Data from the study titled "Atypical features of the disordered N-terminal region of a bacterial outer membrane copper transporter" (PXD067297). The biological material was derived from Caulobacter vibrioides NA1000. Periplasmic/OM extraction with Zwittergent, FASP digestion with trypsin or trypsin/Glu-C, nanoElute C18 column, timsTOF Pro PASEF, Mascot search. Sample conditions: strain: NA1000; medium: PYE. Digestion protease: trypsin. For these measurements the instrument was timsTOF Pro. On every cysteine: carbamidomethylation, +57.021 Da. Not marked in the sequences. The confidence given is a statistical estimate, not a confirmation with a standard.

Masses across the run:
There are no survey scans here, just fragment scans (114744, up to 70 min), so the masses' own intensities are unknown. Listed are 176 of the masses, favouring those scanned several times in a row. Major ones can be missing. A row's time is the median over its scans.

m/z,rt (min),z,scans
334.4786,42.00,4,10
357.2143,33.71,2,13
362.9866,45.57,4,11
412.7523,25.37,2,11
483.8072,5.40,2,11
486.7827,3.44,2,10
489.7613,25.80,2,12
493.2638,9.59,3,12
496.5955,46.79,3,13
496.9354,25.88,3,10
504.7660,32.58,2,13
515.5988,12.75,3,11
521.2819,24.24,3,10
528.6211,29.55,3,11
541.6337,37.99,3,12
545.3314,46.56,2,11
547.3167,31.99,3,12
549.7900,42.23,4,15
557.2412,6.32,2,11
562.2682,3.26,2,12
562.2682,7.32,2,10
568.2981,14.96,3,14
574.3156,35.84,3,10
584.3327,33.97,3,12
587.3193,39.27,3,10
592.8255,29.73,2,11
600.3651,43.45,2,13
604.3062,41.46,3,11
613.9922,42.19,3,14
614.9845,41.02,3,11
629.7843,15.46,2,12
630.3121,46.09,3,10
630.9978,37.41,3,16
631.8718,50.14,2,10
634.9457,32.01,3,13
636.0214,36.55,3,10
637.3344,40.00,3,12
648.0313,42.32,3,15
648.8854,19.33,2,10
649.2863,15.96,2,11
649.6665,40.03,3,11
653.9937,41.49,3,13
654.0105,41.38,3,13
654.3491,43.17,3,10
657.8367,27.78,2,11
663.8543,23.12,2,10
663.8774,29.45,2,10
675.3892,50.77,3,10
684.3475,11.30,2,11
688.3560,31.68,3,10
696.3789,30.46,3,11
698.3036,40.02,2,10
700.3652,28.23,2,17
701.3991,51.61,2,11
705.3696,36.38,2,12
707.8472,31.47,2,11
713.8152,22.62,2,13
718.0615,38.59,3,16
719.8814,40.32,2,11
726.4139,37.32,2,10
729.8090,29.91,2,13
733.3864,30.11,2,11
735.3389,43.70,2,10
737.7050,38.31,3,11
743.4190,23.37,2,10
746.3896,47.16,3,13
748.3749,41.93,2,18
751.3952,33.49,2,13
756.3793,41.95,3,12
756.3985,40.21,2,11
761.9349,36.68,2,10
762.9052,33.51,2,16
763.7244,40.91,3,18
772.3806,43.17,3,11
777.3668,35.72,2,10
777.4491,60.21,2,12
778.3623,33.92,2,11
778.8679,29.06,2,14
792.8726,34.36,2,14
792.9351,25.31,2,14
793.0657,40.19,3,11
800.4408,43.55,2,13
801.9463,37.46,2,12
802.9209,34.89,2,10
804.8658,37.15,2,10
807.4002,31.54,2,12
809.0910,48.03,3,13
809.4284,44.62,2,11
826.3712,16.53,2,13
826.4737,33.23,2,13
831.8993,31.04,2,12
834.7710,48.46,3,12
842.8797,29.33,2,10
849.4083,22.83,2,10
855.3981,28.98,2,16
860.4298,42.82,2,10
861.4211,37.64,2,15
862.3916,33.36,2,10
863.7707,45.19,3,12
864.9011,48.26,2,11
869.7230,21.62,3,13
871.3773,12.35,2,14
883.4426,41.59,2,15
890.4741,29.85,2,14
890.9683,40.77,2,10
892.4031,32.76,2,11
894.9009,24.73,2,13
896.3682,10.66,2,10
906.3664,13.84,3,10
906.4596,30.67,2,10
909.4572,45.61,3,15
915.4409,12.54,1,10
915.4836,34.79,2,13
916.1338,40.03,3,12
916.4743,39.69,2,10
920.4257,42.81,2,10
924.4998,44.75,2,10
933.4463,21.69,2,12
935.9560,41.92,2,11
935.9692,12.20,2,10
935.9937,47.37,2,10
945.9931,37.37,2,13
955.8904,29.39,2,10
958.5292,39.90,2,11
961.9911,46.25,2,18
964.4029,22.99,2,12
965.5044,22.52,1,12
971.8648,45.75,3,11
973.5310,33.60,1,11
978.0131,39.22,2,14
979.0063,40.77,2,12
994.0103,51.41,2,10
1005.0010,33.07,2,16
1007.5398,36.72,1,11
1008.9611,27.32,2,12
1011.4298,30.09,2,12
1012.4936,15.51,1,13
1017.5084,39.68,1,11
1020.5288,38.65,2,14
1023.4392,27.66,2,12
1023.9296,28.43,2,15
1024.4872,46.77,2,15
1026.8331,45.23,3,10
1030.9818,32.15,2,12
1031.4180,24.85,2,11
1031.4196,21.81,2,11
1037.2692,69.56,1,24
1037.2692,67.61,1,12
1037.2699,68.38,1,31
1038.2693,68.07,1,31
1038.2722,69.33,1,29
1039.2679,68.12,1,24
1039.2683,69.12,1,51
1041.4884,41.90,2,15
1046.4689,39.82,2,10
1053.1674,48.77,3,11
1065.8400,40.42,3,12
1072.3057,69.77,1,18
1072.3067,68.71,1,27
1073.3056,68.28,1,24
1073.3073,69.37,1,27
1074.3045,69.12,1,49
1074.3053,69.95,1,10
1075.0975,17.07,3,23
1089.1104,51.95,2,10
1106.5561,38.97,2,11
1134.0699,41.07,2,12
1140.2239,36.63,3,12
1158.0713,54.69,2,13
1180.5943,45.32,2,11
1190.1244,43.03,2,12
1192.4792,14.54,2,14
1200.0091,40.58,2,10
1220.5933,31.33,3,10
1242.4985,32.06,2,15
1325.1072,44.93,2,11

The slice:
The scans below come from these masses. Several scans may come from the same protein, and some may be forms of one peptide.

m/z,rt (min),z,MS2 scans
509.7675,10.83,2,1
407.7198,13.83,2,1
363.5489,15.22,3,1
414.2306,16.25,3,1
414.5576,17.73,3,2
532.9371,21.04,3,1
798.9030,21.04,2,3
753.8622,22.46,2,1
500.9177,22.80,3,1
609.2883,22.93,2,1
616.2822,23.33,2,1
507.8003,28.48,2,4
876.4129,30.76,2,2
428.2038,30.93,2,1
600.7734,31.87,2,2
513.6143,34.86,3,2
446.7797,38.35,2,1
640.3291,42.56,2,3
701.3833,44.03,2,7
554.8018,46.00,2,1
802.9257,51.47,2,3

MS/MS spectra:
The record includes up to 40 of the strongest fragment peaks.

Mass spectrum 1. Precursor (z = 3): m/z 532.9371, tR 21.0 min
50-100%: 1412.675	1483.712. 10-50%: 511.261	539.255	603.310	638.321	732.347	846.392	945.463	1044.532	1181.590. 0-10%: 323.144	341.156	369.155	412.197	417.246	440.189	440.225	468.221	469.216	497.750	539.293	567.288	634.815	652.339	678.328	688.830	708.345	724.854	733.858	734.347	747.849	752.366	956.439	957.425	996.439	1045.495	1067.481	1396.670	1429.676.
ID: IAGSSHVVNEADLER
Confidence in the match: near certain
Protein: TonB-dependent receptor (CCNA_00138, A0A0H3C625)
Peak labels:
m/z 417.246: y3
m/z 497.750: b10++
m/z 603.310: y5
m/z 634.815: y11++
m/z 638.321: b13-H2O++
m/z 652.339: b7
m/z 678.328: y12++
m/z 732.347: y6
m/z 846.392: y7
m/z 945.463: y8
m/z 1044.532: y9
m/z 1181.590: y10
m/z 1412.675: y13
m/z 1483.712: y14

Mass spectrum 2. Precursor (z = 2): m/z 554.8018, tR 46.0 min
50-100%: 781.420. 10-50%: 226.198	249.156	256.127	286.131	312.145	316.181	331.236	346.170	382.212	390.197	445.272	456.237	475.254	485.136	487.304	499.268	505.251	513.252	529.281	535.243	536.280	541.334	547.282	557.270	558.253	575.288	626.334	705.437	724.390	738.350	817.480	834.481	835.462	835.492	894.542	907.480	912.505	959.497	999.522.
ID: LVDGHLSLGTP
Confidence in the match: very likely
Protein: Uncharacterized protein (B7Z12_05430, A0A258DC04)
Peak labels:
m/z 256.127: y3-H2O
m/z 382.212: y8-H2O++
m/z 456.237: y5-H2O
m/z 724.390: y7
m/z 781.420: y8
m/z 835.462: b8

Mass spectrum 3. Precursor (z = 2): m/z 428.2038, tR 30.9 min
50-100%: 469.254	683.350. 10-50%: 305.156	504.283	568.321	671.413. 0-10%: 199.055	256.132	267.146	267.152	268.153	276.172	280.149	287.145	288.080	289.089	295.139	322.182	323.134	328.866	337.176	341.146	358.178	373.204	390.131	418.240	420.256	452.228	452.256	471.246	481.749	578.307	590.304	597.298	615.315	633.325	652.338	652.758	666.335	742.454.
ID: GDDVFFR
Confidence in the match: near certain
Protein: TonB-dependent receptor (CCNA_00138, A0A0H3C625)
Peak labels:
m/z 288.080: b3
m/z 305.156: y2-NH3
m/z 322.182: y2
m/z 452.228: y3-NH3
m/z 469.254: y3
m/z 568.321: y4
m/z 666.335: y5-NH3
m/z 683.350: y5

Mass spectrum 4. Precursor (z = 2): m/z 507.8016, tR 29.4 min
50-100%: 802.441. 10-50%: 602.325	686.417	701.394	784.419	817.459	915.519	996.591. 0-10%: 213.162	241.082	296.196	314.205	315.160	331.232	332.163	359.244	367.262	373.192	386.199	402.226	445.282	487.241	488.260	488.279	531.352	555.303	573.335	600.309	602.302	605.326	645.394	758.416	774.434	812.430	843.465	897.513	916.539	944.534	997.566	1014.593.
ID: VLTVNEALR
Confidence in the match: near certain
Protein: TonB-dependent receptor (CCNA_00138, A0A0H3C625)
Peak labels:
m/z 213.162: b2
m/z 296.196: b3-H2O
m/z 314.205: b3
m/z 359.244: y3
m/z 488.279: y4
m/z 602.325: y5
m/z 701.394: y6
m/z 784.419: y7-H2O
m/z 802.441: y7
m/z 897.513: y8-H2O
m/z 915.519: y8
m/z 1014.593: precursor

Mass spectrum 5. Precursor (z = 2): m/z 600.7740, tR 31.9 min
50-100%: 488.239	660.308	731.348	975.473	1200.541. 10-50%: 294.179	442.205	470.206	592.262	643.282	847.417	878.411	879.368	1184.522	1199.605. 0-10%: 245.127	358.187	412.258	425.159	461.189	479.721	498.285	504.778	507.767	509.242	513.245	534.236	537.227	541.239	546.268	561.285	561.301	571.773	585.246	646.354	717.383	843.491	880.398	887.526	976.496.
ID: [Gln->pyro-Glu]-QNPFANDHFK
Confidence in the match: near certain
Protein: TonB-dependent receptor (CCNA_00138, A0A0H3C625)
Peak labels:
m/z 245.127: int(PF)
m/z 294.179: y2
m/z 442.205: a4
m/z 470.206: b4
m/z 479.721: y8-NH3++
m/z 488.239: y8++
m/z 513.245: a5
m/z 541.239: b5
m/z 546.268: y4
m/z 592.262: precursor-NH3++
m/z 643.282: y5-NH3
m/z 660.308: y5
m/z 731.348: y6
m/z 878.411: y7
m/z 975.473: y8
m/z 1200.541: precursor

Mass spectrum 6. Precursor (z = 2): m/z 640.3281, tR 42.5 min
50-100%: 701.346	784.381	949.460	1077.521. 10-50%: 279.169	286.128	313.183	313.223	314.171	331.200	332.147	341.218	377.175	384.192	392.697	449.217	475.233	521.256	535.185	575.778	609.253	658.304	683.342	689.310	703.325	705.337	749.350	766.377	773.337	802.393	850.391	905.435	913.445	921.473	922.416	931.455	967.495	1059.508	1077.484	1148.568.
ID: unknown

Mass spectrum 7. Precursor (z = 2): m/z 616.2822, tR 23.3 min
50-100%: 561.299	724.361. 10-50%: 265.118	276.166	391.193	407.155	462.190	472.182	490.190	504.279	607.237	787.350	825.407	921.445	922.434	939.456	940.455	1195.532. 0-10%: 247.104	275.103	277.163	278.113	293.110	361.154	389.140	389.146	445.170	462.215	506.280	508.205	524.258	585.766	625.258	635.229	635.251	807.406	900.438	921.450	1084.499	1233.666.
ID: EYNTYGLDTR
Confidence in the match: near certain
Protein: TonB-dependent receptor (CCNA_00138, A0A0H3C625)
Peak labels:
m/z 265.118: a2
m/z 275.103: b2-H2O
m/z 276.166: y2
m/z 278.113: int(YN)
m/z 293.110: b2
m/z 389.146: b3-H2O
m/z 391.193: y3
m/z 407.155: b3
m/z 490.190: b4-H2O
m/z 504.279: y4
m/z 508.205: b4
m/z 561.299: y5
m/z 724.361: y6
m/z 807.406: y7-H2O
m/z 825.407: y7
m/z 921.445: y8-H2O
m/z 922.434: y8-NH3
m/z 939.456: y8
m/z 940.455: y8 13C
m/z 1084.499: y9-H2O

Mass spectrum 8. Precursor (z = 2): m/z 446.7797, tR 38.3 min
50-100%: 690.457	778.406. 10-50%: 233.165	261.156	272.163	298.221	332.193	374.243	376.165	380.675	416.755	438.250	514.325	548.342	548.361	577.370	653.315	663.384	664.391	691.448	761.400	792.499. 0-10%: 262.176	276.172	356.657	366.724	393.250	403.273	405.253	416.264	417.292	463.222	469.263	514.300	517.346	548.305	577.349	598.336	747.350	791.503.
ID: TTLFLAVK
Confidence in the match: very likely
Protein: TonB-dependent receptor (CCNA_00138, A0A0H3C625)
Peak labels:
m/z 577.370: y5
m/z 690.457: y6
m/z 791.503: y7

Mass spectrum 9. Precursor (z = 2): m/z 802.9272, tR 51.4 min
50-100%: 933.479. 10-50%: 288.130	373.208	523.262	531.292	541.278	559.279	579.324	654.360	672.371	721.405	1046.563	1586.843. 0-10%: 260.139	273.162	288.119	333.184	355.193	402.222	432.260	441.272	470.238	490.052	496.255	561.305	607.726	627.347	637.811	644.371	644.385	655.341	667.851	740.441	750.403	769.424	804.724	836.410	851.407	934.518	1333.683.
ID: SALTWLPDAAFVGTR
Confidence in the match: near certain
Protein: TonB-dependent receptor (CCNA_00138, A0A0H3C625)
Peak labels:
m/z 333.184: y3
m/z 355.193: b4-H2O
m/z 373.208: b4
m/z 432.260: y4
m/z 531.292: a5
m/z 541.278: b5-H2O
m/z 559.279: b5
m/z 561.305: y5-H2O
m/z 579.324: y5
m/z 644.371: a6
m/z 654.360: b6-H2O
m/z 672.371: b6
m/z 721.405: y7
m/z 750.403: y14-H2O++
m/z 769.424: b7
m/z 836.410: y8
m/z 933.479: y9
m/z 1046.563: y10
m/z 1333.683: y12

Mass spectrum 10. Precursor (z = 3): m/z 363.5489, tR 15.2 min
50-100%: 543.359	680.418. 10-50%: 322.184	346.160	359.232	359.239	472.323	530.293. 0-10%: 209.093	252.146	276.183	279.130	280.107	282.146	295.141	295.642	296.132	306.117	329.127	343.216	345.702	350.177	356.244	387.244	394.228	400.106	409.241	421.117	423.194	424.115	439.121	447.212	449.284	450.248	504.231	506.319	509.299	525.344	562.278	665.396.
ID: LSAHHAIALR
Confidence in the match: near certain
Protein: TonB-dependent receptor (CCNA_00138, A0A0H3C625)
Peak labels:
m/z 296.132: int(SAH)
m/z 322.184: int(HAI)
m/z 346.160: int(AHH)
m/z 359.239: y3
m/z 409.241: y7++
m/z 472.323: y4
m/z 543.359: y5
m/z 680.418: y6

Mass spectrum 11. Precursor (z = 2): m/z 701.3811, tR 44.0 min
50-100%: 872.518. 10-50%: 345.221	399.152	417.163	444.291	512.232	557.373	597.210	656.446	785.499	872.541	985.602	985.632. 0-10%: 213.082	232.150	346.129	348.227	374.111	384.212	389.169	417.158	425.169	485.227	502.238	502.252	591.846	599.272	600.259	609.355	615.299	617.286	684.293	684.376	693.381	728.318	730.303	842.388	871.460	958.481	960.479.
ID: ADTEISEVLVLGR
Confidence in the match: near certain
Protein: TonB-dependent receptor (CCNA_00138, A0A0H3C625)
Peak labels:
m/z 345.221: y3
m/z 389.169: a4
m/z 399.152: b4-H2O
m/z 417.163: b4
m/z 444.291: y4
m/z 512.232: b5-H2O
m/z 557.373: y5
m/z 599.272: b6-H2O
m/z 617.286: b6
m/z 656.446: y6
m/z 728.318: b7-H2O
m/z 785.499: y7
m/z 872.518: y8
m/z 958.481: b9
m/z 985.602: y9

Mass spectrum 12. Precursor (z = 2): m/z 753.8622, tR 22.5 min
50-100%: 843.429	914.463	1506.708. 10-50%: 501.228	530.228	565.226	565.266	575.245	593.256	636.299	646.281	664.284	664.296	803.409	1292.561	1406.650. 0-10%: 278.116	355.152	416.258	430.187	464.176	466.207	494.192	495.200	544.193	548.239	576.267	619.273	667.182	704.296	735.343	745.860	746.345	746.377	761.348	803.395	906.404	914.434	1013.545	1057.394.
ID: YGGDTVAPGSADLQR
Confidence in the match: very likely
Protein: Secreted protein (CCNA_00391, A0A0H3C573)
Peak labels:
m/z 278.116: b3
m/z 416.258: y3
m/z 494.192: b5
m/z 565.266: a6
m/z 575.245: b6-H2O
m/z 593.256: b6
m/z 636.299: a7
m/z 646.281: b7-H2O
m/z 664.296: b7
m/z 746.377: y7
m/z 761.348: b8
m/z 843.429: y8
m/z 914.463: y9
m/z 1013.545: y10

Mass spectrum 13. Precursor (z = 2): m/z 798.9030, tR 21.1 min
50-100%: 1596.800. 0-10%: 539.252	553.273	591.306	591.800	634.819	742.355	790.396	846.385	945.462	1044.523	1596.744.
The same neutral mass as scan 1, in a different charge state and at about the same time. Shared peaks include scan 1's y7, y8, y9 and y11++.
ID: IAGSSHVVNEADLER
Confidence in the match: very likely
Protein: TonB-dependent receptor (CCNA_00138, A0A0H3C625)
Peak labels:
m/z 553.273: b6
m/z 591.306: y10++
m/z 634.819: y11++
m/z 742.355: y14++
m/z 790.396: precursor-NH3++
m/z 846.385: y7
m/z 945.462: y8
m/z 1044.523: y9
m/z 1596.800: precursor

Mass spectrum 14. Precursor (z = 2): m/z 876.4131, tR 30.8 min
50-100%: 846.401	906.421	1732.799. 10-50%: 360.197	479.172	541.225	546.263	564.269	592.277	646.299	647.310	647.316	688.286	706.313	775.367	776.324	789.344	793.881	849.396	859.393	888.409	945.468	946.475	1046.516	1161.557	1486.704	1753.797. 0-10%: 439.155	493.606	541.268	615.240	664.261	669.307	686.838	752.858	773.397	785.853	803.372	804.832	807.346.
ID: FTDDLNTVAQTADGQR
Confidence in the match: near certain
Protein: TonB-dependent receptor (CCNA_00138, A0A0H3C625)
Peak labels:
m/z 360.197: y3
m/z 479.172: b4
m/z 546.263: y5
m/z 647.310: y6
m/z 688.286: b6-H2O
m/z 775.367: y7
m/z 789.344: b7-H2O
m/z 793.881: y15-H2O++
m/z 807.346: b7
m/z 846.401: y8
m/z 888.409: b8-H2O
m/z 906.421: b8
m/z 945.468: y9
m/z 1046.516: y10

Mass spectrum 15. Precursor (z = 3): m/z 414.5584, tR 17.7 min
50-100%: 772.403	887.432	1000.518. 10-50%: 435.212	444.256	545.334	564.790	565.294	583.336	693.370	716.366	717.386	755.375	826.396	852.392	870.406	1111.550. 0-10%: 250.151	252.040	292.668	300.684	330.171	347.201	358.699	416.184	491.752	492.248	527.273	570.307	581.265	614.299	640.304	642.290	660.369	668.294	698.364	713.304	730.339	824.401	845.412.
ID: LQLN[Deamidated]GDRPTAR
Confidence in the match: near certain
Protein: TonB-dependent receptor (CCNA_00138, A0A0H3C625)
Peak labels:
m/z 300.684: y5++
m/z 330.171: y3-NH3
m/z 347.201: y3
m/z 435.212: y8-H2O++
m/z 444.256: y4
m/z 491.752: y9-H2O++
m/z 492.248: y9-NH3++
m/z 527.273: b5
m/z 564.790: y10++
m/z 583.336: y5-NH3
m/z 698.364: y6-NH3
m/z 755.375: y7-NH3
m/z 772.403: y7
m/z 870.406: y8-NH3
m/z 887.432: y8
m/z 1000.518: y9
m/z 1111.550: y10-NH3

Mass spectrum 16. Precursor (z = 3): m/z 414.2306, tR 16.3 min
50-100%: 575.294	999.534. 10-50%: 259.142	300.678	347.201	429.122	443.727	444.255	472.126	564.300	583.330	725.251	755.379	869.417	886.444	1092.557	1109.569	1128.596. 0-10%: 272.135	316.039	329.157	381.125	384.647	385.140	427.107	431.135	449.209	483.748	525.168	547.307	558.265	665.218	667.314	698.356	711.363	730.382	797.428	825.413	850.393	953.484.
Against scan 15, this peptide measures about 0.98 Da lighter. The peaks in common include that scan's y3, y4 and y5++. Shifted by that mass, divided by the ion's charge: scan 15's y8 to 886.444, y9 to 999.534, y10++ to 564.300.
ID: LQLNGDRPTAR
Confidence in the match: near certain
Protein: TonB-dependent receptor (CCNA_00138, A0A0H3C625)
Peak labels:
m/z 272.135: int(DR)
m/z 300.678: y5++
m/z 329.157: int(GDR)
m/z 347.201: y3
m/z 443.727: y8++
m/z 444.255: y4
m/z 564.300: y10++
m/z 583.330: y5-NH3
m/z 698.356: y6-NH3
m/z 755.379: y7-NH3
m/z 797.428: b7
m/z 869.417: y8-NH3
m/z 886.444: y8
m/z 999.534: y9
m/z 1109.569: y10-H2O

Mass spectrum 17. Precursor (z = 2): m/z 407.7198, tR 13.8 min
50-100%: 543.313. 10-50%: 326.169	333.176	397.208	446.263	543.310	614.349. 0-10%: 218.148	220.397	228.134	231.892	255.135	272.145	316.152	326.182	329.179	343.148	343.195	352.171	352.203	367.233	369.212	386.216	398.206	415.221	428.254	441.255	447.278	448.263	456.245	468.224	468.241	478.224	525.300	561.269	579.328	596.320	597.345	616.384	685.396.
ID: EAAPLDAK
Confidence in the match: near certain
Protein: TonB-dependent receptor (CCNA_00138, A0A0H3C625)
Peak labels:
m/z 218.148: y2
m/z 316.152: y3-NH3
m/z 326.169: int(PLD)
m/z 333.176: y3
m/z 343.195: y7++
m/z 397.208: int(APLD)
m/z 428.254: y4-H2O
m/z 446.263: y4
m/z 525.300: y5-H2O
m/z 543.313: y5
m/z 614.349: y6
m/z 685.396: y7

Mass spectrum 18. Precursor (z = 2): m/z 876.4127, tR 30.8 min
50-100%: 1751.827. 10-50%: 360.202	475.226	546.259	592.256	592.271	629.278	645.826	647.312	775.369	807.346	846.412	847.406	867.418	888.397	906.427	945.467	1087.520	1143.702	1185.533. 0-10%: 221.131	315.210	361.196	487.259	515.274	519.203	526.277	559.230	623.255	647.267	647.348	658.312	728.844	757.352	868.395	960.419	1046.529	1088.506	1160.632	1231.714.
The same precursor as scan 14 and at about the same time. Recurring here: scan 14's b8, y3, y5, y6, y7, y8, y9 and y10.
ID: FTDDLNTVAQTADGQR
Confidence in the match: near certain
Protein: TonB-dependent receptor (CCNA_00138, A0A0H3C625)
Peak labels:
m/z 221.131: a2
m/z 360.202: y3
m/z 475.226: y4
m/z 546.259: y5
m/z 592.256: b5
m/z 647.312: y6
m/z 757.352: y7-H2O
m/z 775.369: y7
m/z 807.346: b7
m/z 846.412: y8
m/z 867.418: precursor-H2O++
m/z 888.397: b8-H2O
m/z 906.427: b8
m/z 945.467: y9
m/z 960.419: b9-NH3
m/z 1046.529: y10
m/z 1087.520: b10-H2O
m/z 1088.506: b10-NH3
m/z 1751.827: precursor

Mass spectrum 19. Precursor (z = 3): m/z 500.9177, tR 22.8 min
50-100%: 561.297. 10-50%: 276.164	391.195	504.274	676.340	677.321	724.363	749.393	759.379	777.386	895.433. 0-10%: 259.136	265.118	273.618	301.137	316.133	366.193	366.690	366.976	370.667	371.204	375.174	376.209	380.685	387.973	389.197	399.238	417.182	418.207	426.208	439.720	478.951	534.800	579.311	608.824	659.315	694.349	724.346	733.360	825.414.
Relative to scan 7, the neutral mass is about 269.18 Da heavier. Recurring here: scan 7's y2, y3, y4, y5, y6 and y7. Moved by the same mass: that scan's b3 to 676.340 (b5 here), b4 to 777.386 (b6 here).
ID: LREYNTYGLDTR
Confidence in the match: near certain
Protein: TonB-dependent receptor (CCNA_00138, A0A0H3C625)
Peak labels:
m/z 259.136: y2-NH3
m/z 265.118: int(TY)
m/z 276.164: y2
m/z 380.685: b6-NH3++
m/z 389.197: b6++
m/z 391.195: y3
m/z 399.238: b3
m/z 504.274: y4
m/z 561.297: y5
m/z 659.315: b5-NH3
m/z 676.340: b5
m/z 724.363: y6
m/z 749.393: a6
m/z 759.379: b6-H2O
m/z 777.386: b6
m/z 825.414: y7

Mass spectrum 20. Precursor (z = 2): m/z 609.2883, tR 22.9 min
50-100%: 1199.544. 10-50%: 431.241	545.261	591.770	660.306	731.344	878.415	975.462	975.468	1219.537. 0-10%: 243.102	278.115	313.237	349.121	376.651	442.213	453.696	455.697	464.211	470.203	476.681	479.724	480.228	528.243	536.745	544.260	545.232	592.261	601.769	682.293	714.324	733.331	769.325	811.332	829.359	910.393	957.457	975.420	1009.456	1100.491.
Compared with scan 5, this peptide measures about 17.03 Da heavier. The peaks in common include scan 5's y5, y6, y7 and y8.
ID: QNPFANDHFK
Confidence in the match: near certain
Protein: TonB-dependent receptor (CCNA_00138, A0A0H3C625)
Peak labels:
m/z 431.241: y3
m/z 453.696: b8-H2O++
m/z 470.203: b4-NH3
m/z 479.724: y8-NH3++
m/z 536.745: y9-NH3++
m/z 545.232: int(PFAND)
m/z 545.261: y9++
m/z 660.306: y5
m/z 682.293: int(PFANDH)
m/z 714.324: y6-NH3
m/z 731.344: y6
m/z 769.325: b7-H2O
m/z 878.415: y7
m/z 957.457: y8-H2O
m/z 975.468: y8

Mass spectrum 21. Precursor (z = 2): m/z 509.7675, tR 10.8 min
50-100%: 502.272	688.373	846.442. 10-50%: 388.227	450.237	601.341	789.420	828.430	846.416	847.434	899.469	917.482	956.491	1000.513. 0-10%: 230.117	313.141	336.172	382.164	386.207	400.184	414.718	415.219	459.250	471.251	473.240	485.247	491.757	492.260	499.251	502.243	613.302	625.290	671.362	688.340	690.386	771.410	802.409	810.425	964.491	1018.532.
ID: TAGTSVNGGVR
Confidence in the match: near certain
Protein: TonB-dependent receptor (CCNA_00138, A0A0H3C625)
Peak labels:
m/z 230.117: b3
m/z 336.172: y7-NH3++
m/z 386.207: y8-H2O++
m/z 388.227: y4
m/z 400.184: b5-H2O
m/z 414.718: y9-H2O++
m/z 415.219: y9-NH3++
m/z 450.237: y10-H2O++
m/z 459.250: y10++
m/z 485.247: y5-NH3
m/z 499.251: b6-H2O
m/z 502.272: y5
m/z 601.341: y6
m/z 613.302: b7-H2O
m/z 688.373: y7
m/z 771.410: y8-H2O
m/z 789.420: y8
m/z 828.430: y9-H2O
m/z 846.442: y9
m/z 899.469: y10-H2O
m/z 917.482: y10
m/z 1018.532: precursor

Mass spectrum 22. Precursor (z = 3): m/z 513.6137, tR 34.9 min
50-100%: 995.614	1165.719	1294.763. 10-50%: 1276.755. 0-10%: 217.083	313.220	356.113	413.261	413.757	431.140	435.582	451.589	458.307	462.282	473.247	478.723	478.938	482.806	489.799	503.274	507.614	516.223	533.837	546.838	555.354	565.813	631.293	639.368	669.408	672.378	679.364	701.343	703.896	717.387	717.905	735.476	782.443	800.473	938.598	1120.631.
ID: DEEGLGLRPNIGIR
Confidence in the match: near certain
Protein: TonB-dependent receptor (CCNA_00138, A0A0H3C625)
Peak labels:
m/z 217.083: a2
m/z 356.113: b3-H2O
m/z 413.261: y7++
m/z 431.140: b4
m/z 458.307: y4
m/z 489.799: y9-NH3++
m/z 507.614: precursor-H2O+++
m/z 639.368: y12-NH3++
m/z 669.408: y6
m/z 703.896: y13-NH3++
m/z 938.598: y8
m/z 995.614: y9
m/z 1165.719: y11
m/z 1276.755: y12-H2O
m/z 1294.763: y12

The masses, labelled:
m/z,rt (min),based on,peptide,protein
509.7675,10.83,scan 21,TAGTSVNGGVR,TonB-dependent receptor (A0A0H3C625)
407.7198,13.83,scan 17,EAAPLDAK,TonB-dependent receptor (A0A0H3C625)
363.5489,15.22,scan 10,LSAHHAIALR,TonB-dependent receptor (A0A0H3C625)
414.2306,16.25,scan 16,LQLNGDRPTAR,TonB-dependent receptor (A0A0H3C625)
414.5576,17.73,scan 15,LQLN[Deamidated]GDRPTAR,TonB-dependent receptor (A0A0H3C625)
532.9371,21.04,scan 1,IAGSSHVVNEADLER,TonB-dependent receptor (A0A0H3C625)
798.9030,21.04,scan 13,IAGSSHVVNEADLER,TonB-dependent receptor (A0A0H3C625)
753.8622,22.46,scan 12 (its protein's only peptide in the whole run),YGGDTVAPGSADLQR,Secreted protein (A0A0H3C573) (rests on one peptide)
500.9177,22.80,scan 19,LREYNTYGLDTR,TonB-dependent receptor (A0A0H3C625)
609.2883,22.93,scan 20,QNPFANDHFK,TonB-dependent receptor (A0A0H3C625)
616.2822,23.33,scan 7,EYNTYGLDTR,TonB-dependent receptor (A0A0H3C625)
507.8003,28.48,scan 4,VLTVNEALR,TonB-dependent receptor (A0A0H3C625)
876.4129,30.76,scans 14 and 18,FTDDLNTVAQTADGQR,TonB-dependent receptor (A0A0H3C625)
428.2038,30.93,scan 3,GDDVFFR,TonB-dependent receptor (A0A0H3C625)
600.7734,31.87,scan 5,[Gln->pyro-Glu]-QNPFANDHFK,TonB-dependent receptor (A0A0H3C625)
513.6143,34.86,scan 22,DEEGLGLRPNIGIR,TonB-dependent receptor (A0A0H3C625)
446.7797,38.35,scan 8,TTLFLAVK,TonB-dependent receptor (A0A0H3C625)
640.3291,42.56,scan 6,unknown,-
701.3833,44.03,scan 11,ADTEISEVLVLGR,TonB-dependent receptor (A0A0H3C625)
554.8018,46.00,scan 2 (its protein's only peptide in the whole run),LVDGHLSLGTP,Uncharacterized protein (A0A258DC04) (rests on one peptide)
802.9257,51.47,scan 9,SALTWLPDAAFVGTR,TonB-dependent receptor (A0A0H3C625)

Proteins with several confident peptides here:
- Scans 1, 3, 4, 5, 7, 8, 9, 10, 11, 13, 14, 15, 16, 17, 18, 19, 20, 21 and 22: 15 peptides of TonB-dependent receptor (CCNA_00138, A0A0H3C625). These scans cover residues 34-54, 61-75, 78-86, 95-108, 241-250, 276-285, 353-364, 392-413, 584-605, 655-670 and 692-699 of its 730 residues.